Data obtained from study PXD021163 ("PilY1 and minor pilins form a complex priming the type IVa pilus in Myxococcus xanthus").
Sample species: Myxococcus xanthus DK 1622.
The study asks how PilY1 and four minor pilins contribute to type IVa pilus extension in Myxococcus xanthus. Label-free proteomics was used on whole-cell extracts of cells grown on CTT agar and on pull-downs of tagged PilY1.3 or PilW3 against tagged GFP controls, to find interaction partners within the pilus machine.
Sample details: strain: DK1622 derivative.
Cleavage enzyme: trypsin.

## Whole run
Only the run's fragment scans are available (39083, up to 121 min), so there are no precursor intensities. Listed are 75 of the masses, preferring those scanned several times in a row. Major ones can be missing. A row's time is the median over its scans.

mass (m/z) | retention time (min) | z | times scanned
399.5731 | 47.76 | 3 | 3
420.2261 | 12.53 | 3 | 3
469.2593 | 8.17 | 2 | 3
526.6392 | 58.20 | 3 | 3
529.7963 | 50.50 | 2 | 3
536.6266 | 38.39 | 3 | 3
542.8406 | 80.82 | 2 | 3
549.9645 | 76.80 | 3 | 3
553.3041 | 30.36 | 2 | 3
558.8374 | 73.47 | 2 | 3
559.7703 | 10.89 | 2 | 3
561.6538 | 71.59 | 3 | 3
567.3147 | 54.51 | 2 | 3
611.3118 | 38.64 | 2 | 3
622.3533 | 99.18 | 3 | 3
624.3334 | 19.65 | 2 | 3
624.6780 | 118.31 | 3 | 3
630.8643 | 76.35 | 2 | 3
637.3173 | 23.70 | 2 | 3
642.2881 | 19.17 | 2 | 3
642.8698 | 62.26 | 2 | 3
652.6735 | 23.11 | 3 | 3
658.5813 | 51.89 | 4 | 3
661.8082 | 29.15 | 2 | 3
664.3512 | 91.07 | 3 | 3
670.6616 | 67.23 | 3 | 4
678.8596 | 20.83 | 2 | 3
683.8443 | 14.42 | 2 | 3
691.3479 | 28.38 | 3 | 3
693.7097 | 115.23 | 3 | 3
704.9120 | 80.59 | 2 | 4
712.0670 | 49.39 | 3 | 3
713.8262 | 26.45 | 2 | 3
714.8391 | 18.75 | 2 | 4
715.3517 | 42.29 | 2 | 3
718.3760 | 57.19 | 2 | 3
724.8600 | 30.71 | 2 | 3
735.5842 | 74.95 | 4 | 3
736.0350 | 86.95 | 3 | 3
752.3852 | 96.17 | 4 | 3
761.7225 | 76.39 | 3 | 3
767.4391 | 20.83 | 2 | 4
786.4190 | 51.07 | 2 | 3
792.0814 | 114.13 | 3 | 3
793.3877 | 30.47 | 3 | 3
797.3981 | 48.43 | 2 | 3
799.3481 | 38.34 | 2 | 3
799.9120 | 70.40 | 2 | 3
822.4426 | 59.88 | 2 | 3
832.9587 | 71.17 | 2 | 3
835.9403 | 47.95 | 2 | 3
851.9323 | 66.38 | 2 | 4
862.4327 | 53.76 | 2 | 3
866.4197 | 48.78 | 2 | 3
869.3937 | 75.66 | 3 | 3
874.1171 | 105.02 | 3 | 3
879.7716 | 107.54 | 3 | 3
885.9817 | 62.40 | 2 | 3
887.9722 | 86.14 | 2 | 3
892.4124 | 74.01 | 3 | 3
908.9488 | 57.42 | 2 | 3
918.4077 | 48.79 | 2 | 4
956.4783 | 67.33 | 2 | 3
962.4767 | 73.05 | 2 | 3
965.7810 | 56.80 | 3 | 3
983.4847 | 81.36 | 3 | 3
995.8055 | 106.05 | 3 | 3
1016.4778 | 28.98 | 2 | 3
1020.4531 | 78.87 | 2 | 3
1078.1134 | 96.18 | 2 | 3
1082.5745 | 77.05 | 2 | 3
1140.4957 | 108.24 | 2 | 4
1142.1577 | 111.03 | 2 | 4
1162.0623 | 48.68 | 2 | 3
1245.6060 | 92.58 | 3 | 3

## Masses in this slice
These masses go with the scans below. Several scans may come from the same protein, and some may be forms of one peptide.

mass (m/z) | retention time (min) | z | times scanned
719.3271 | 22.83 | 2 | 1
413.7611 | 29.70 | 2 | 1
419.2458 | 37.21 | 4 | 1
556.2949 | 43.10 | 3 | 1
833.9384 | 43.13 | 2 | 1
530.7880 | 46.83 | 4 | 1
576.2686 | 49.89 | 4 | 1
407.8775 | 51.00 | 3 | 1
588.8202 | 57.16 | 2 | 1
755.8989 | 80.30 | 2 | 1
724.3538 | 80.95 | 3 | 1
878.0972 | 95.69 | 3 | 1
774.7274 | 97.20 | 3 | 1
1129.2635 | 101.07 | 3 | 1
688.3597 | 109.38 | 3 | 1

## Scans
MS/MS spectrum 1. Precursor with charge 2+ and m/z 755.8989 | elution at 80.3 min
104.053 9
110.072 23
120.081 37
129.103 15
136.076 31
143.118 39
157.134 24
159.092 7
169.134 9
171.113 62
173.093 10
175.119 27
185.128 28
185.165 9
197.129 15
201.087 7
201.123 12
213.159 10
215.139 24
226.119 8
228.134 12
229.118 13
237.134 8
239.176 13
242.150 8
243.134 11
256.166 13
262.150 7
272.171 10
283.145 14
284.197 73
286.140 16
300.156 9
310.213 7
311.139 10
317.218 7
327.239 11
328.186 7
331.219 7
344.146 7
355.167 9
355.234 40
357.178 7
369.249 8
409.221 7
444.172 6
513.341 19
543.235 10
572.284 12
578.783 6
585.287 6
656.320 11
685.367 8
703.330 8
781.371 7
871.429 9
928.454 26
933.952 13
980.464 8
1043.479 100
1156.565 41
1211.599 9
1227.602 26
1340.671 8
ID: AVLALN(+0.98)GDALYFSR
ID confidence: almost certain, 99%
Source protein: 3-deoxy-manno-octulosonate cytidylyltransferase (kdsB, Q1DDB3)
Fragment annotation:
104.053 9 unassigned
110.072 23 unassigned
120.081 37 immonium F
129.103 15 unassigned
136.076 31 immonium Y
143.118 39 a2
157.134 24 int(LA-CO)
159.092 7 unassigned
169.134 9 unassigned
171.113 62 b2
173.093 10 unassigned
175.119 27 y1
185.128 28 int(LA)
185.165 9 int(VL-CO)
197.129 15 unassigned
201.087 7 unassigned
201.123 12 int(LN(+0.98)-CO)
213.159 10 int(VL)
215.139 24 unassigned
226.119 8 unassigned
228.134 12 unassigned
229.118 13 int(LN(+0.98))
237.134 8 unassigned
239.176 13 unassigned
242.150 8 unassigned
243.134 11 unassigned
256.166 13 unassigned
262.150 7 y2
272.171 10 unassigned
283.145 14 int(YF-CO)
284.197 73 b3
286.140 16 int(LN(+0.98)G)
300.156 9 int(ALN(+0.98))
310.213 7 unassigned
311.139 10 int(YF)
317.218 7 unassigned
327.239 11 a4
328.186 7 unassigned
331.219 7 unassigned
344.146 7 unassigned
355.167 9 unassigned
355.234 40 b4
357.178 7 int(ALN(+0.98)G)
369.249 8 unassigned
409.221 7 y3
444.172 6 unassigned
513.341 19 unassigned
543.235 10 unassigned
572.284 12 y4
578.783 6 y10(2+)
585.287 6 unassigned
656.320 11 unassigned
685.367 8 y5
703.330 8 unassigned
781.371 7 unassigned
871.429 9 y7
928.454 26 y8
933.952 13 unassigned
980.464 8 unassigned
1043.479 100 y9
1156.565 41 y10
1211.599 9 unassigned
1227.602 26 y11
1340.671 8 unassigned

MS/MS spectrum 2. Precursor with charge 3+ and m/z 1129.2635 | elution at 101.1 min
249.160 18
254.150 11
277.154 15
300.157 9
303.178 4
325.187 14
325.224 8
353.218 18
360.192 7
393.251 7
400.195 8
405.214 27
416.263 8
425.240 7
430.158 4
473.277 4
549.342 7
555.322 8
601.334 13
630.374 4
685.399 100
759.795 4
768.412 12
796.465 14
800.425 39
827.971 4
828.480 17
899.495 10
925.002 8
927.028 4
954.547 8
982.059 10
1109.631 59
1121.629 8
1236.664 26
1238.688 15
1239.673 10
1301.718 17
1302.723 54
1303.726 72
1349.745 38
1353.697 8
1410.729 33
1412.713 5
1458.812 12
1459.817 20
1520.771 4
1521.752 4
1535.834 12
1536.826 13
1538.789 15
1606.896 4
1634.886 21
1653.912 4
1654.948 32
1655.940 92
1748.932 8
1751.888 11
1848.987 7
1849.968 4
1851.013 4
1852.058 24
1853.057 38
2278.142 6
ID: VAEVALGRPDIDIWVNVQGDEPLVDPATLQR
ID confidence: almost certain, 99%
Source protein: 3-deoxy-manno-octulosonate cytidylyltransferase (kdsB, Q1DDB3)
Fragment annotation:
249.160 18 unassigned
254.150 11 unassigned
277.154 15 unassigned
300.157 9 b3
303.178 4 y2
325.187 14 unassigned
325.224 8 unassigned
353.218 18 unassigned
360.192 7 unassigned
393.251 7 unassigned
400.195 8 int(WVN)
405.214 27 unassigned
416.263 8 y3
425.240 7 int(PLVD)
430.158 4 int(QGDE)
473.277 4 unassigned
549.342 7 unassigned
555.322 8 y10(2+)
601.334 13 unassigned
630.374 4 unassigned
685.399 100 y6
759.795 4 unassigned
768.412 12 b14(2+)
796.465 14 b8
800.425 39 y7
827.971 4 unassigned
828.480 17 unassigned
899.495 10 y8
925.002 8 unassigned
927.028 4 unassigned
954.547 8 unassigned
982.059 10 unassigned
1109.631 59 y10
1121.629 8 b11
1236.664 26 b12
1238.688 15 y11
1239.673 10 unassigned
1301.718 17 unassigned
1302.723 54 unassigned
1303.726 72 unassigned
1349.745 38 b13
1353.697 8 y12
1410.729 33 y13
1412.713 5 unassigned
1458.812 12 unassigned
1459.817 20 unassigned
1520.771 4 y14-H2O
1521.752 4 y14-NH3
1535.834 12 b14
1536.826 13 b14 M+1
1538.789 15 y14
1606.896 4 a15
1634.886 21 b15
1653.912 4 unassigned
1654.948 32 unassigned
1655.940 92 unassigned
1748.932 8 b16
1751.888 11 y16
1848.987 7 unassigned
1849.968 4 unassigned
1851.013 4 unassigned
1852.058 24 unassigned
1853.057 38 unassigned
2278.142 6 unassigned

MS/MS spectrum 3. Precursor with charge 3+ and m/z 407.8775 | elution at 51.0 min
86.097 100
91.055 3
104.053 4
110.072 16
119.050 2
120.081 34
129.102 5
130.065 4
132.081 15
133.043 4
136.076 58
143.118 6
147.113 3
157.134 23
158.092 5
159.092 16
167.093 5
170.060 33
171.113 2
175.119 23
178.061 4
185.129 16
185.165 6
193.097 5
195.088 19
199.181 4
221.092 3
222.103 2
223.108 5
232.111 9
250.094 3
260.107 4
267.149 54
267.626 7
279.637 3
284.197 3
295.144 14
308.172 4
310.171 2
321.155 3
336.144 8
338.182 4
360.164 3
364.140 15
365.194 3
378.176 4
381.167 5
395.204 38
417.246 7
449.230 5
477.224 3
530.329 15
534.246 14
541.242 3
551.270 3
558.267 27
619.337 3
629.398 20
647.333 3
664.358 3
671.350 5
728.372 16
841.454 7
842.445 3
ID: WGHIGLYGYR
ID confidence: almost certain, 99%
Source protein: 3-deoxy-manno-octulosonate cytidylyltransferase (kdsB, Q1DDB3)
Fragment annotation:
86.097 100 immonium L/I
91.055 3 unassigned
104.053 4 unassigned
110.072 16 immonium H
119.050 2 unassigned
120.081 34 unassigned
129.102 5 unassigned
130.065 4 unassigned
132.081 15 unassigned
133.043 4 unassigned
136.076 58 immonium Y
143.118 6 int(IG-CO)
147.113 3 unassigned
157.134 23 unassigned
158.092 5 y1-NH3
159.092 16 immonium W
167.093 5 int(GH-CO)
170.060 33 unassigned
171.113 2 int(IG)
175.119 23 y1
178.061 4 unassigned
185.129 16 unassigned
185.165 6 unassigned
193.097 5 int(YG-CO)
195.088 19 int(GH)
199.181 4 unassigned
221.092 3 int(YG)
222.103 2 unassigned
223.108 5 unassigned
232.111 9 unassigned
250.094 3 unassigned
260.107 4 unassigned
267.149 54 unassigned
267.626 7 unassigned
279.637 3 y4(2+)
284.197 3 int(IGL)
295.144 14 unassigned
308.172 4 int(GHI)
310.171 2 unassigned
321.155 3 y2-NH3
336.144 8 unassigned
338.182 4 y2
360.164 3 unassigned
364.140 15 unassigned
365.194 3 int(GHIG)
378.176 4 y3-NH3
381.167 5 b3
395.204 38 y3
417.246 7 unassigned
449.230 5 unassigned
477.224 3 unassigned
530.329 15 unassigned
534.246 14 unassigned
541.242 3 y4-NH3
551.270 3 b5
558.267 27 y4
619.337 3 unassigned
629.398 20 unassigned
647.333 3 unassigned
664.358 3 b6
671.350 5 y5
728.372 16 y6
841.454 7 y7
842.445 3 unassigned

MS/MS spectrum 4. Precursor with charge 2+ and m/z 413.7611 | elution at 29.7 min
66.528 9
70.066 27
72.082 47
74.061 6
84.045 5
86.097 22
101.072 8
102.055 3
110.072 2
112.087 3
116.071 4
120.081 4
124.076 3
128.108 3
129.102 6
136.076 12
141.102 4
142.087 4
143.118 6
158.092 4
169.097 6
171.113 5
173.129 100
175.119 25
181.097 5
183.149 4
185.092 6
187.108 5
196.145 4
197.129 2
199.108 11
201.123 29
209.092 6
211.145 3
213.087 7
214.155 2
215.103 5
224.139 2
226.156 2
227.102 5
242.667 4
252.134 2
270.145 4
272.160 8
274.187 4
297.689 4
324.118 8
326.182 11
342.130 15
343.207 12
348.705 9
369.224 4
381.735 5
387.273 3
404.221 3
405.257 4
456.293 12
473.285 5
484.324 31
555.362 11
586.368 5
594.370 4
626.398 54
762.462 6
ID: TVAVIPAR
ID confidence: almost certain, 99%
Source protein: 3-deoxy-manno-octulosonate cytidylyltransferase (kdsB, Q1DDB3)
Fragment annotation:
66.528 9 unassigned
70.066 27 immonium P
72.082 47 immonium V
74.061 6 a1
84.045 5 unassigned
86.097 22 immonium L/I
101.072 8 unassigned
102.055 3 unassigned
110.072 2 unassigned
112.087 3 immonium R-NH3
116.071 4 unassigned
120.081 4 unassigned
124.076 3 unassigned
128.108 3 unassigned
129.102 6 unassigned
136.076 12 unassigned
141.102 4 int(PA-CO)
142.087 4 unassigned
143.118 6 int(VA-CO)
158.092 4 y1-NH3
169.097 6 int(PA)
171.113 5 int(VA)
173.129 100 a2
175.119 25 y1
181.097 5 unassigned
183.149 4 int(IP-CO)
185.092 6 unassigned
187.108 5 unassigned
196.145 4 unassigned
197.129 2 unassigned
199.108 11 unassigned
201.123 29 b2
209.092 6 unassigned
211.145 3 int(IP)
213.087 7 unassigned
214.155 2 unassigned
215.103 5 unassigned
224.139 2 unassigned
226.156 2 unassigned
227.102 5 unassigned
242.667 4 unassigned
252.134 2 unassigned
270.145 4 unassigned
272.160 8 b3
274.187 4 unassigned
297.689 4 unassigned
324.118 8 unassigned
326.182 11 y3-NH3
342.130 15 unassigned
343.207 12 y3
348.705 9 unassigned
369.224 4 unassigned
381.735 5 unassigned
387.273 3 unassigned
404.221 3 unassigned
405.257 4 unassigned
456.293 12 y4
473.285 5 unassigned
484.324 31 unassigned
555.362 11 y5
586.368 5 unassigned
594.370 4 unassigned
626.398 54 y6
762.462 6 unassigned

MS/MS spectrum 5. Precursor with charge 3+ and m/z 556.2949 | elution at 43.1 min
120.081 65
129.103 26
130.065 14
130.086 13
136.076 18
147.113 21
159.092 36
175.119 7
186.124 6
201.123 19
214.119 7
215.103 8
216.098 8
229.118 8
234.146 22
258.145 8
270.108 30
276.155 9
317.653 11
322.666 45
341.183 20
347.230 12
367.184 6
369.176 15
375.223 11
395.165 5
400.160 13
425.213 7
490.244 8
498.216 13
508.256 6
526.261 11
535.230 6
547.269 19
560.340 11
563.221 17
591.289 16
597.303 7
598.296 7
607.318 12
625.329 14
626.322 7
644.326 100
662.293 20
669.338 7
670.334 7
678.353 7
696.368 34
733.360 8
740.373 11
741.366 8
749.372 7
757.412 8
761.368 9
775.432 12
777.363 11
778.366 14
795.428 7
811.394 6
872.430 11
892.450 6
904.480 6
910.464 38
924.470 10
ID: VTSHTVAVDLPGDVEK
ID confidence: almost certain, 99%
Source protein: 3-deoxy-manno-octulosonate cytidylyltransferase (kdsB, Q1DDB3)
Fragment annotation:
120.081 65 unassigned
129.103 26 y1-H2O
130.065 14 unassigned
130.086 13 y1-NH3
136.076 18 unassigned
147.113 21 y1
159.092 36 unassigned
175.119 7 unassigned
186.124 6 unassigned
201.123 19 b2
214.119 7 unassigned
215.103 8 int(VD)
216.098 8 unassigned
229.118 8 int(DL)
234.146 22 unassigned
258.145 8 y2-H2O
270.108 30 int(PGD)
276.155 9 y2
317.653 11 unassigned
322.666 45 y6(2+)
341.183 20 unassigned
347.230 12 unassigned
367.184 6 unassigned
369.176 15 int(PGDV)
375.223 11 y3
395.165 5 unassigned
400.160 13 unassigned
425.213 7 b4
490.244 8 y4
498.216 13 int(PGDVE)
508.256 6 b5-H2O
526.261 11 b5
535.230 6 unassigned
547.269 19 y5
560.340 11 unassigned
563.221 17 unassigned
591.289 16 unassigned
597.303 7 unassigned
598.296 7 unassigned
607.318 12 b6-H2O
625.329 14 b6
626.322 7 y6-H2O
644.326 100 y6
662.293 20 unassigned
669.338 7 unassigned
670.334 7 unassigned
678.353 7 b7-H2O
696.368 34 b7
733.360 8 unassigned
740.373 11 y7-NH3
741.366 8 unassigned
749.372 7 unassigned
757.412 8 y7
761.368 9 unassigned
775.432 12 unassigned
777.363 11 unassigned
778.366 14 unassigned
795.428 7 b8
811.394 6 unassigned
872.430 11 y8
892.450 6 b9-H2O
904.480 6 unassigned
910.464 38 b9
924.470 10 unassigned

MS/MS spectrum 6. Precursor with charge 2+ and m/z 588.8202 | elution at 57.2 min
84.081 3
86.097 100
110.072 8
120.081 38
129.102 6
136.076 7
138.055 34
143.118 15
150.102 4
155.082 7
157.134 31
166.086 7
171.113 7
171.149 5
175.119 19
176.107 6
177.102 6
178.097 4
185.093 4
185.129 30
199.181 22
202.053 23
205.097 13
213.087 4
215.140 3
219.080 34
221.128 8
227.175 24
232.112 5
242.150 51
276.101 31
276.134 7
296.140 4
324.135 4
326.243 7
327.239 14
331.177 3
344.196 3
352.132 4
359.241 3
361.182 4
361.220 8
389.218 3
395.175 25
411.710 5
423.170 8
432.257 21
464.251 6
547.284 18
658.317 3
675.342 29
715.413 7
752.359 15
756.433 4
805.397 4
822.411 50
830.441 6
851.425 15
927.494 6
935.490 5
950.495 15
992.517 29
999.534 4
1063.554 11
ID: LAGLFQDASVR
ID confidence: almost certain, 99%
Source protein: 3-deoxy-manno-octulosonate cytidylyltransferase (kdsB, Q1DDB3)
Fragment annotation:
84.081 3 unassigned
86.097 100 immonium L/I
110.072 8 unassigned
120.081 38 immonium F
129.102 6 unassigned
136.076 7 unassigned
138.055 34 unassigned
143.118 15 int(GL-CO)
150.102 4 unassigned
155.082 7 unassigned
157.134 31 a2
166.086 7 unassigned
171.113 7 int(GL)
171.149 5 unassigned
175.119 19 y1
176.107 6 unassigned
177.102 6 unassigned
178.097 4 unassigned
185.093 4 unassigned
185.129 30 b2
199.181 22 unassigned
202.053 23 unassigned
205.097 13 unassigned
213.087 4 unassigned
215.140 3 unassigned
219.080 34 unassigned
221.128 8 unassigned
227.175 24 unassigned
232.112 5 unassigned
242.150 51 b3
276.101 31 unassigned
276.134 7 int(FQ)
296.140 4 unassigned
324.135 4 unassigned
326.243 7 unassigned
327.239 14 unassigned
331.177 3 unassigned
344.196 3 y3-NH3
352.132 4 unassigned
359.241 3 unassigned
361.182 4 unassigned
361.220 8 y3
389.218 3 int(LFQ)
395.175 25 unassigned
411.710 5 y7(2+)
423.170 8 unassigned
432.257 21 y4
464.251 6 unassigned
547.284 18 y5
658.317 3 y6-NH3
675.342 29 y6
715.413 7 unassigned
752.359 15 unassigned
756.433 4 unassigned
805.397 4 unassigned
822.411 50 y7
830.441 6 unassigned
851.425 15 unassigned
927.494 6 unassigned
935.490 5 y8
950.495 15 unassigned
992.517 29 y9
999.534 4 unassigned
1063.554 11 y10

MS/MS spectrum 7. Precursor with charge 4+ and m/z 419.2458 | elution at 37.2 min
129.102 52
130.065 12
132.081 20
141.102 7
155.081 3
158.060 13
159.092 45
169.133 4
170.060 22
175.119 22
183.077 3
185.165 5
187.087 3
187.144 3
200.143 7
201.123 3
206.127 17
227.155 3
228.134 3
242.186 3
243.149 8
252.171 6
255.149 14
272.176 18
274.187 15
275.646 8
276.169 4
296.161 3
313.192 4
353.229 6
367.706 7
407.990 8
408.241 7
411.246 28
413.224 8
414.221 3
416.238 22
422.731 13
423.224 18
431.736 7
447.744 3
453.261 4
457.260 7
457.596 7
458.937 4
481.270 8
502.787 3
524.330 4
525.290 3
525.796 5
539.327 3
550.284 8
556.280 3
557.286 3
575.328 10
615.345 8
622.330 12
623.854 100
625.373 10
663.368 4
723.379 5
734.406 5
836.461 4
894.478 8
ID: WLKPVRPGDTLHVR
ID confidence: almost certain, 99%
Source protein: MaoC domain protein (MXAN_2040, Q1DAQ4)
Fragment annotation:
129.102 52 unassigned
130.065 12 unassigned
132.081 20 unassigned
141.102 7 unassigned
155.081 3 int(PG)
158.060 13 unassigned
159.092 45 immonium W
169.133 4 unassigned
170.060 22 unassigned
175.119 22 y1
183.077 3 unassigned
185.165 5 unassigned
187.087 3 unassigned
187.144 3 unassigned
200.143 7 unassigned
201.123 3 unassigned
206.127 17 y3(2+)
227.155 3 unassigned
228.134 3 unassigned
242.186 3 int(LK)
243.149 8 unassigned
252.171 6 unassigned
255.149 14 unassigned
272.176 18 a2
274.187 15 y2
275.646 8 unassigned
276.169 4 unassigned
296.161 3 unassigned
313.192 4 y5(2+)
353.229 6 int(PVR)
367.706 7 unassigned
407.990 8 unassigned
408.241 7 unassigned
411.246 28 y3
413.224 8 unassigned
414.221 3 unassigned
416.238 22 y11(3+)
422.731 13 unassigned
423.224 18 unassigned
431.736 7 unassigned
447.744 3 y8(2+)
453.261 4 unassigned
457.260 7 unassigned
457.596 7 unassigned
458.937 4 y12(3+)
481.270 8 unassigned
502.787 3 unassigned
524.330 4 y4
525.290 3 unassigned
525.796 5 y9(2+)
539.327 3 unassigned
550.284 8 unassigned
556.280 3 unassigned
557.286 3 unassigned
575.328 10 y10(2+)
615.345 8 y11-NH3(2+)
622.330 12 int(PVRPGD)
623.854 100 y11(2+)
625.373 10 y5
663.368 4 unassigned
723.379 5 y6-NH3
734.406 5 unassigned
836.461 4 unassigned
894.478 8 y8

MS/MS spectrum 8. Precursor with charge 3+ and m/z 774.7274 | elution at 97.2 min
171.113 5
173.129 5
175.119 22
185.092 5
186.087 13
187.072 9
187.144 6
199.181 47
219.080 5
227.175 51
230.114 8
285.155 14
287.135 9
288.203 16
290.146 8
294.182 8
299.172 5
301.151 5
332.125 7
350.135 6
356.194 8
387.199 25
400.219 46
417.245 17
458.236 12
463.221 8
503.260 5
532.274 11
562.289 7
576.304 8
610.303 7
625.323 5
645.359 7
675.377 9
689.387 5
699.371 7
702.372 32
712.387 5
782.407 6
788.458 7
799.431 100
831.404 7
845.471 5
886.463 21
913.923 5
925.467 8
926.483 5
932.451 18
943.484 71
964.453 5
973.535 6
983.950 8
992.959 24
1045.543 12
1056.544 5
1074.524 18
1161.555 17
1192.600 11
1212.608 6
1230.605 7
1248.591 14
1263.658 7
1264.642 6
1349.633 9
ID: LLVDSFLGQTSSMGSPGLDELR
ID confidence: almost certain, 99%
Source protein: MaoC domain protein (MXAN_2040, Q1DAQ4)
Fragment annotation:
171.113 5 int(LG)
173.129 5 unassigned
175.119 22 y1
185.092 5 int(SP)
186.087 13 int(GQ)
187.072 9 unassigned
187.144 6 unassigned
199.181 47 a2
219.080 5 int(SM)
227.175 51 b2
230.114 8 int(QT)
285.155 14 unassigned
287.135 9 int(GQT)
288.203 16 y2
290.146 8 unassigned
294.182 8 unassigned
299.172 5 int(LGQ)
301.151 5 unassigned
332.125 7 int(DSF-H2O)
350.135 6 int(DSF)
356.194 8 unassigned
387.199 25 unassigned
400.219 46 y7(2+)
417.245 17 y3
458.236 12 unassigned
463.221 8 int(DSFL)
503.260 5 unassigned
532.274 11 y4
562.289 7 unassigned
576.304 8 unassigned
610.303 7 unassigned
625.323 5 int(PGLDEL)
645.359 7 y5
675.377 9 b6
689.387 5 unassigned
699.371 7 unassigned
702.372 32 y6
712.387 5 unassigned
782.407 6 y7-NH3
788.458 7 b7
799.431 100 y7
831.404 7 unassigned
845.471 5 b8
886.463 21 y8
913.923 5 unassigned
925.467 8 y9-H2O
926.483 5 unassigned
932.451 18 y18-H2O(2+)
943.484 71 y9
964.453 5 unassigned
973.535 6 b9
983.950 8 unassigned
992.959 24 unassigned
1045.543 12 unassigned
1056.544 5 unassigned
1074.524 18 y10
1161.555 17 y11
1192.600 11 unassigned
1212.608 6 unassigned
1230.605 7 unassigned
1248.591 14 y12
1263.658 7 unassigned
1264.642 6 unassigned
1349.633 9 y13

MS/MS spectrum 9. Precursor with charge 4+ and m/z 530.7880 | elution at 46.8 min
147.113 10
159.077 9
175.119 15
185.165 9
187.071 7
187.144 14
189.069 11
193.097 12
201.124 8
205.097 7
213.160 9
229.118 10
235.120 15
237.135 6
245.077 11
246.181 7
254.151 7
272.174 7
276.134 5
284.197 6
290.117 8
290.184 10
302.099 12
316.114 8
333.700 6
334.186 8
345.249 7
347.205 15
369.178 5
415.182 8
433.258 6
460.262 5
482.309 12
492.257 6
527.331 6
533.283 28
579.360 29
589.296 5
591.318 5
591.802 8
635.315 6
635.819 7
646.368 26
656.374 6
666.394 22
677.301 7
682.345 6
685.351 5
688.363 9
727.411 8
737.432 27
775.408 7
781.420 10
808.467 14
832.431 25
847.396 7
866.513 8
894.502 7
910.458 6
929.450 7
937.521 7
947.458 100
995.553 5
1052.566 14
ID: MGTLVRPLEADEAASPHVVK
ID confidence: highly likely, 90%
Source protein: 3-deoxy-manno-octulosonate cytidylyltransferase (kdsB, Q1DDB3)
Fragment annotation:
147.113 10 y1
159.077 9 unassigned
175.119 15 unassigned
185.165 9 unassigned
187.071 7 unassigned
187.144 14 unassigned
189.069 11 b2
193.097 12 unassigned
201.124 8 unassigned
205.097 7 unassigned
213.160 9 unassigned
229.118 10 unassigned
235.120 15 unassigned
237.135 6 unassigned
245.077 11 unassigned
246.181 7 y2
254.151 7 unassigned
272.174 7 unassigned
276.134 5 unassigned
284.197 6 unassigned
290.117 8 b3
290.184 10 y5(2+)
302.099 12 unassigned
316.114 8 int(EAD)
333.700 6 y6(2+)
334.186 8 int(PHV)
345.249 7 y3
347.205 15 unassigned
369.178 5 unassigned
415.182 8 unassigned
433.258 6 int(PHVV)
460.262 5 unassigned
482.309 12 y4
492.257 6 unassigned
527.331 6 unassigned
533.283 28 unassigned
579.360 29 y5
589.296 5 unassigned
591.318 5 unassigned
591.802 8 unassigned
635.315 6 unassigned
635.819 7 unassigned
646.368 26 unassigned
656.374 6 unassigned
666.394 22 y6
677.301 7 unassigned
682.345 6 unassigned
685.351 5 unassigned
688.363 9 unassigned
727.411 8 unassigned
737.432 27 y7
775.408 7 unassigned
781.420 10 unassigned
808.467 14 y8
832.431 25 unassigned
847.396 7 unassigned
866.513 8 unassigned
894.502 7 unassigned
910.458 6 unassigned
929.450 7 unassigned
937.521 7 unassigned
947.458 100 unassigned
995.553 5 unassigned
1052.566 14 unassigned

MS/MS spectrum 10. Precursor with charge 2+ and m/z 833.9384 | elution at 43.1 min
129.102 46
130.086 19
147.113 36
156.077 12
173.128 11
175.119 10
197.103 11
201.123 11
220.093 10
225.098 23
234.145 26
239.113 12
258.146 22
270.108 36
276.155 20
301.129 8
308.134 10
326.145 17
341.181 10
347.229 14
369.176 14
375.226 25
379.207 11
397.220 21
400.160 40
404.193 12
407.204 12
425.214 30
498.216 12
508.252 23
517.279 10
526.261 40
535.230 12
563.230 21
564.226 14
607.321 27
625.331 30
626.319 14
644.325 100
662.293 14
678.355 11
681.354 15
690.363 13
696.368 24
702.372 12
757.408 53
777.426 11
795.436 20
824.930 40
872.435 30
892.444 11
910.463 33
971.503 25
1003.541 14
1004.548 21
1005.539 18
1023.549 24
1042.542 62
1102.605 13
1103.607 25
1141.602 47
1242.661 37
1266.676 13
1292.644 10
Same neutral mass as scan 5, in a different charge state and at about the same time. Shared peaks include scan 5's b8, b9, y1, y2, y3, y6, y7 and y8.
ID: VTSHTVAVDLPGDVEK
ID confidence: almost certain, 99%
Source protein: 3-deoxy-manno-octulosonate cytidylyltransferase (kdsB, Q1DDB3)
Fragment annotation:
129.102 46 y1-H2O
130.086 19 y1-NH3
147.113 36 y1
156.077 12 unassigned
173.128 11 a2
175.119 10 unassigned
197.103 11 int(SH-CO)
201.123 11 b2
220.093 10 unassigned
225.098 23 int(SH)
234.145 26 unassigned
239.113 12 int(HT)
258.146 22 y2-H2O
270.108 36 int(PGD)
276.155 20 y2
301.129 8 unassigned
308.134 10 int(TSH-H2O)
326.145 17 int(TSH)
341.181 10 unassigned
347.229 14 unassigned
369.176 14 int(PGDV)
375.226 25 y3
379.207 11 unassigned
397.220 21 a4
400.160 40 unassigned
404.193 12 unassigned
407.204 12 b4-H2O
425.214 30 b4
498.216 12 int(PGDVE)
508.252 23 b5-H2O
517.279 10 unassigned
526.261 40 b5
535.230 12 unassigned
563.230 21 unassigned
564.226 14 unassigned
607.321 27 b6-H2O
625.331 30 b6
626.319 14 y6-H2O
644.325 100 y6
662.293 14 unassigned
678.355 11 b7-H2O
681.354 15 y13-H2O(2+)
690.363 13 y13(2+)
696.368 24 b7
702.372 12 unassigned
757.408 53 y7
777.426 11 b8-H2O
795.436 20 b8
824.930 40 prec-H2O(2+)
872.435 30 y8
892.444 11 b9-H2O
910.463 33 b9
971.503 25 y9
1003.541 14 unassigned
1004.548 21 unassigned
1005.539 18 b10-H2O
1023.549 24 b10
1042.542 62 y10
1102.605 13 unassigned
1103.607 25 unassigned
1141.602 47 y11
1242.661 37 y12
1266.676 13 unassigned
1292.644 10 b13

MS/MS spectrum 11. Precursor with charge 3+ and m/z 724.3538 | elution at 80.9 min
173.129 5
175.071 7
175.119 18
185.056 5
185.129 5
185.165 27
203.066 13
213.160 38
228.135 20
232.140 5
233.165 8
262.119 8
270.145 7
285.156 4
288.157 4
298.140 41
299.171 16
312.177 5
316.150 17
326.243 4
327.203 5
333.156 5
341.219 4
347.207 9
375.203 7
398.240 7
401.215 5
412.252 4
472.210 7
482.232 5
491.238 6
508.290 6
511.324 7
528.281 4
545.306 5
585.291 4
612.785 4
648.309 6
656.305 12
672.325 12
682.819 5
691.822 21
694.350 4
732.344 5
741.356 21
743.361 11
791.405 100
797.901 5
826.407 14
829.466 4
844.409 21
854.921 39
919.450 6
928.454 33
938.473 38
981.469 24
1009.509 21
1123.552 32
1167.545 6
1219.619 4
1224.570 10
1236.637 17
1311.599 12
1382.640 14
ID: DSIFGGLVASGWHTASLC(+57.02)HR
ID confidence: almost certain, 99%
Source protein: MaoC domain protein (MXAN_2040, Q1DAQ4)
Fragment annotation:
173.129 5 unassigned
175.071 7 a2
175.119 18 y1
185.056 5 b2-H2O
185.129 5 unassigned
185.165 27 int(LV-CO)
203.066 13 b2
213.160 38 int(LV)
228.135 20 int(GGL)
232.140 5 unassigned
233.165 8 unassigned
262.119 8 int(FGG)
270.145 7 unassigned
285.156 4 unassigned
288.157 4 a3
298.140 41 b3-H2O
299.171 16 unassigned
312.177 5 y2
316.150 17 b3
326.243 4 unassigned
327.203 5 int(GGLV)
333.156 5 unassigned
341.219 4 int(GLVA)
347.207 9 unassigned
375.203 7 int(IFGG)
398.240 7 unassigned
401.215 5 unassigned
412.252 4 unassigned
472.210 7 y3
482.232 5 y8-H2O(2+)
491.238 6 y8(2+)
508.290 6 unassigned
511.324 7 unassigned
528.281 4 unassigned
545.306 5 unassigned
585.291 4 y4
612.785 4 y10(2+)
648.309 6 unassigned
656.305 12 y11(2+)
672.325 12 y5
682.819 5 y12-H2O(2+)
691.822 21 y12(2+)
694.350 4 unassigned
732.344 5 unassigned
741.356 21 y13(2+)
743.361 11 y6
791.405 100 unassigned
797.901 5 y14(2+)
826.407 14 y15(2+)
829.466 4 unassigned
844.409 21 y7
854.921 39 y16(2+)
919.450 6 y17-H2O(2+)
928.454 33 y17(2+)
938.473 38 unassigned
981.469 24 y8
1009.509 21 unassigned
1123.552 32 unassigned
1167.545 6 y9
1219.619 4 unassigned
1224.570 10 y10
1236.637 17 unassigned
1311.599 12 y11
1382.640 14 y12

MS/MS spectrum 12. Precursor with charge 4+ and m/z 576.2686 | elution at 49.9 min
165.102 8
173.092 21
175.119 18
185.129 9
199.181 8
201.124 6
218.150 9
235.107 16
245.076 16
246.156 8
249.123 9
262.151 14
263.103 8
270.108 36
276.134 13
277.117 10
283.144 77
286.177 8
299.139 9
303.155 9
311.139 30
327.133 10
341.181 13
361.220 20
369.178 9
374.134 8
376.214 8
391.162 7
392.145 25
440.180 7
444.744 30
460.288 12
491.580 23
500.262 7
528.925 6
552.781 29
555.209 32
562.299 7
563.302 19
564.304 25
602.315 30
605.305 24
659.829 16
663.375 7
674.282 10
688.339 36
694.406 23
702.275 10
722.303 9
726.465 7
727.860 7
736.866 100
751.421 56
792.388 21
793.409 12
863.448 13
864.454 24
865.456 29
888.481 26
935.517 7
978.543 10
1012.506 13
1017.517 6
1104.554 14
ID: YFEDFQPGDVSEHGPHVVSR
ID confidence: almost certain, 99%
Source protein: MaoC domain protein (MXAN_2040, Q1DAQ4)
Fragment annotation:
165.102 8 unassigned
173.092 21 unassigned
175.119 18 y1
185.129 9 unassigned
199.181 8 unassigned
201.124 6 unassigned
218.150 9 unassigned
235.107 16 int(DF-CO)
245.076 16 int(ED)
246.156 8 unassigned
249.123 9 int(FE-CO)
262.151 14 y2
263.103 8 int(DF)
270.108 36 int(PGD)
276.134 13 int(FQ)
277.117 10 int(FE)
283.144 77 a2
286.177 8 int(VVS)
299.139 9 unassigned
303.155 9 unassigned
311.139 30 b2
327.133 10 unassigned
341.181 13 unassigned
361.220 20 y3
369.178 9 int(PGDV)
374.134 8 int(FED-H2O)
376.214 8 y7(2+)
391.162 7 int(DFQ)
392.145 25 int(FED)
440.180 7 b3
444.744 30 y8(2+)
460.288 12 y4
491.580 23 y14(3+)
500.262 7 y9-H2O(2+)
528.925 6 unassigned
552.781 29 y10(2+)
555.209 32 b4
562.299 7 unassigned
563.302 19 unassigned
564.304 25 unassigned
602.315 30 y11(2+)
605.305 24 unassigned
659.829 16 y12(2+)
663.375 7 unassigned
674.282 10 a5
688.339 36 y13(2+)
694.406 23 y6
702.275 10 b5
722.303 9 unassigned
726.465 7 unassigned
727.860 7 y14-H2O(2+)
736.866 100 y14(2+)
751.421 56 y7
792.388 21 y15-NH3(2+)
793.409 12 unassigned
863.448 13 unassigned
864.454 24 unassigned
865.456 29 unassigned
888.481 26 y8
935.517 7 unassigned
978.543 10 unassigned
1012.506 13 unassigned
1017.517 6 y9
1104.554 14 y10

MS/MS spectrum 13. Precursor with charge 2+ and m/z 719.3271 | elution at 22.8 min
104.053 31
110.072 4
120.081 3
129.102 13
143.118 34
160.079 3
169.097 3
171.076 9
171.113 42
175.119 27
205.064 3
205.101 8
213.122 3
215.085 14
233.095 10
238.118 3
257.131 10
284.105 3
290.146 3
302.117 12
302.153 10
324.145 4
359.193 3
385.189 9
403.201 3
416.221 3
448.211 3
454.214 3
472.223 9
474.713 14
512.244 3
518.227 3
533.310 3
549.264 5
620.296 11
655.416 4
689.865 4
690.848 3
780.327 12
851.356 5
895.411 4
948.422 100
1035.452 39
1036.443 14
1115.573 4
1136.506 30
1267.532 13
ID: AVMTSPAC(+57.02)ATGTDR
ID confidence: almost certain, 99%
Source protein: 3-deoxy-manno-octulosonate cytidylyltransferase (kdsB, Q1DDB3)
Fragment annotation:
104.053 31 immonium M
110.072 4 unassigned
120.081 3 unassigned
129.102 13 unassigned
143.118 34 a2
160.079 3 unassigned
169.097 3 int(PA)
171.076 9 unassigned
171.113 42 b2
175.119 27 y1
205.064 3 unassigned
205.101 8 int(MT-CO)
213.122 3 unassigned
215.085 14 int(MT-H2O)
233.095 10 int(MT)
238.118 3 unassigned
257.131 10 unassigned
284.105 3 unassigned
290.146 3 y2
302.117 12 unassigned
302.153 10 b3
324.145 4 unassigned
359.193 3 unassigned
385.189 9 b4-H2O
403.201 3 b4
416.221 3 unassigned
448.211 3 y4
454.214 3 unassigned
472.223 9 b5-H2O
474.713 14 y9(2+)
512.244 3 unassigned
518.227 3 y10(2+)
533.310 3 unassigned
549.264 5 y5
620.296 11 y6
655.416 4 unassigned
689.865 4 unassigned
690.848 3 unassigned
780.327 12 y7
851.356 5 y8
895.411 4 unassigned
948.422 100 y9
1035.452 39 y10
1036.443 14 unassigned
1115.573 4 unassigned
1136.506 30 y11
1267.532 13 y12

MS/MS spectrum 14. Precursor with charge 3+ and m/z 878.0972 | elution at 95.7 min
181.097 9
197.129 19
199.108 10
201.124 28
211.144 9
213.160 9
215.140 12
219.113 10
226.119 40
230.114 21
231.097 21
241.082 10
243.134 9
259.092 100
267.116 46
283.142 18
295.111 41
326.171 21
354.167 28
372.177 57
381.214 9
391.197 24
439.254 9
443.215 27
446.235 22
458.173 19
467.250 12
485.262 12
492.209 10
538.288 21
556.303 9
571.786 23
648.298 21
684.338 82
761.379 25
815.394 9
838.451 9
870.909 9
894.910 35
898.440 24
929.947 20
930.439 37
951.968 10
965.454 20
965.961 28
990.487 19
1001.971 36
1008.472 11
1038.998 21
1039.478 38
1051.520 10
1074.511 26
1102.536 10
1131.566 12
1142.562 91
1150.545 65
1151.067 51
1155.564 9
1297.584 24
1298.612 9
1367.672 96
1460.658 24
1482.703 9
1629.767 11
ID: EEIIAFATQFDPQPFHLSDEAAR
ID confidence: almost certain, 99%
Source protein: MaoC domain protein (MXAN_2040, Q1DAQ4)
Fragment annotation:
181.097 9 unassigned
197.129 19 unassigned
199.108 10 unassigned
201.124 28 int(LS)
211.144 9 unassigned
213.160 9 unassigned
215.140 12 int(EI-CO)
219.113 10 int(AF)
226.119 40 int(PQ)
230.114 21 int(TQ)
231.097 21 a2
241.082 10 b2-H2O
243.134 9 int(EI)
259.092 100 b2
267.116 46 unassigned
283.142 18 unassigned
295.111 41 unassigned
326.171 21 unassigned
354.167 28 b3-H2O
372.177 57 b3
381.214 9 unassigned
391.197 24 int(AFAT)
439.254 9 unassigned
443.215 27 unassigned
446.235 22 y4
458.173 19 unassigned
467.250 12 b4-H2O
485.262 12 b4
492.209 10 int(TQFD)
538.288 21 b5-H2O
556.303 9 b5
571.786 23 y10(2+)
648.298 21 y6
684.338 82 y12(2+)
761.379 25 y7
815.394 9 y14(2+)
838.451 9 unassigned
870.909 9 y15-NH3(2+)
894.910 35 unassigned
898.440 24 y8
929.947 20 y16(2+)
930.439 37 unassigned
951.968 10 unassigned
965.454 20 y17(2+)
965.961 28 y17(2+) M+1
990.487 19 unassigned
1001.971 36 unassigned
1008.472 11 unassigned
1038.998 21 y18(2+)
1039.478 38 unassigned
1051.520 10 unassigned
1074.511 26 y19(2+)
1102.536 10 unassigned
1131.566 12 unassigned
1142.562 91 y10
1150.545 65 unassigned
1151.067 51 unassigned
1155.564 9 unassigned
1297.584 24 unassigned
1298.612 9 unassigned
1367.672 96 y12
1460.658 24 unassigned
1482.703 9 y13
1629.767 11 y14

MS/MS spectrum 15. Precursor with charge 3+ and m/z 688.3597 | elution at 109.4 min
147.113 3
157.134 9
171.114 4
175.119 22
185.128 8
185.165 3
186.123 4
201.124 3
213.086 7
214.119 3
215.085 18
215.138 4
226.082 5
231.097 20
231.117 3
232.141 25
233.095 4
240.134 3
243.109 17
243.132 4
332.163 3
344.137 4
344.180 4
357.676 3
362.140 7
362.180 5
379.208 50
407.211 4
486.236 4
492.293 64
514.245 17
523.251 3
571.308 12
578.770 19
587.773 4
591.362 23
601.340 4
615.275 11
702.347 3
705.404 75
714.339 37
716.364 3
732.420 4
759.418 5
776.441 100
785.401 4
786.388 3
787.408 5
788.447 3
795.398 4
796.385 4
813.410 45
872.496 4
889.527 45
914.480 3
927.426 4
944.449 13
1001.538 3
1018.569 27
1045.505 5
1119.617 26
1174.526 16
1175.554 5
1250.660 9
ID: NQKDEVVMTELANVLFGR
ID confidence: almost certain, 99%
Source protein: MaoC domain protein (MXAN_2040, Q1DAQ4)
Fragment annotation:
147.113 3 unassigned
157.134 9 int(LA-CO)
171.114 4 unassigned
175.119 22 y1
185.128 8 int(LA)
185.165 3 unassigned
186.123 4 int(NV-CO)
201.124 3 unassigned
213.086 7 int(TE-H2O)
214.119 3 int(NV)
215.085 18 int(MT-H2O)
215.138 4 int(EL-CO)
226.082 5 b2-NH3
231.097 20 int(TE)
231.117 3 int(VM)
232.141 25 y2
233.095 4 int(MT)
240.134 3 unassigned
243.109 17 b2
243.132 4 int(EL)
332.163 3 int(VMT)
344.137 4 unassigned
344.180 4 int(TEL)
357.676 3 b6(2+)
362.140 7 int(MTE)
362.180 5 y3-NH3
379.208 50 y3
407.211 4 b7(2+)
486.236 4 b4
492.293 64 y4
514.245 17 b9-H2O(2+)
523.251 3 b9(2+)
571.308 12 unassigned
578.770 19 b10-H2O(2+)
587.773 4 b10(2+)
591.362 23 y5
601.340 4 unassigned
615.275 11 b5
702.347 3 unassigned
705.404 75 y6
714.339 37 b6
716.364 3 unassigned
732.420 4 unassigned
759.418 5 y7-NH3
776.441 100 y7
785.401 4 unassigned
786.388 3 b14(2+)
787.408 5 unassigned
788.447 3 unassigned
795.398 4 b7-H2O
796.385 4 b7-NH3
813.410 45 b7
872.496 4 y8-NH3
889.527 45 y8
914.480 3 unassigned
927.426 4 b8-NH3
944.449 13 b8
1001.538 3 y9-NH3
1018.569 27 y9
1045.505 5 b9
1119.617 26 y10
1174.526 16 b10
1175.554 5 unassigned
1250.660 9 y11

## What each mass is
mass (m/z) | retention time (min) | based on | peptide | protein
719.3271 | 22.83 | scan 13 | AVMTSPAC(+57.02)ATGTDR | kdsB
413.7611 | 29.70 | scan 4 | TVAVIPAR | kdsB
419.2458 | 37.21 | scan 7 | WLKPVRPGDTLHVR | MaoC domain protein (Q1DAQ4)
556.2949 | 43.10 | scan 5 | VTSHTVAVDLPGDVEK | kdsB
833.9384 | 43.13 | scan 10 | VTSHTVAVDLPGDVEK | kdsB
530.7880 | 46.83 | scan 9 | MGTLVRPLEADEAASPHVVK | kdsB
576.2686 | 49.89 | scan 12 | YFEDFQPGDVSEHGPHVVSR | MaoC domain protein (Q1DAQ4)
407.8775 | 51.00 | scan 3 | WGHIGLYGYR | kdsB
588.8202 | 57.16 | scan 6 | LAGLFQDASVR | kdsB
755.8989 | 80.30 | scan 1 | AVLALN(+0.98)GDALYFSR | kdsB
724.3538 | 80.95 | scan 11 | DSIFGGLVASGWHTASLC(+57.02)HR | MaoC domain protein (Q1DAQ4)
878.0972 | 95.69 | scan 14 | EEIIAFATQFDPQPFHLSDEAAR | MaoC domain protein (Q1DAQ4)
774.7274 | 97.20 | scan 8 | LLVDSFLGQTSSMGSPGLDELR | MaoC domain protein (Q1DAQ4)
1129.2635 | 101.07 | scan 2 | VAEVALGRPDIDIWVNVQGDEPLVDPATLQR | kdsB
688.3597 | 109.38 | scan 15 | NQKDEVVMTELANVLFGR | MaoC domain protein (Q1DAQ4)

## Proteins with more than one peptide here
- Scans 1, 2, 3, 4, 5, 6, 9, 10 and 13: 8 peptides of 3-deoxy-manno-octulosonate cytidylyltransferase (kdsB, Q1DDB3). These scans cover residues 6-13, 69-158, 174-183 and 221-236 of its 246 residues.
- Scans 7, 8, 11, 12, 14 and 15: 6 peptides of MaoC domain protein (MXAN_2040, Q1DAQ4). These scans cover residues 3-101 and 127-144 of its 146 residues.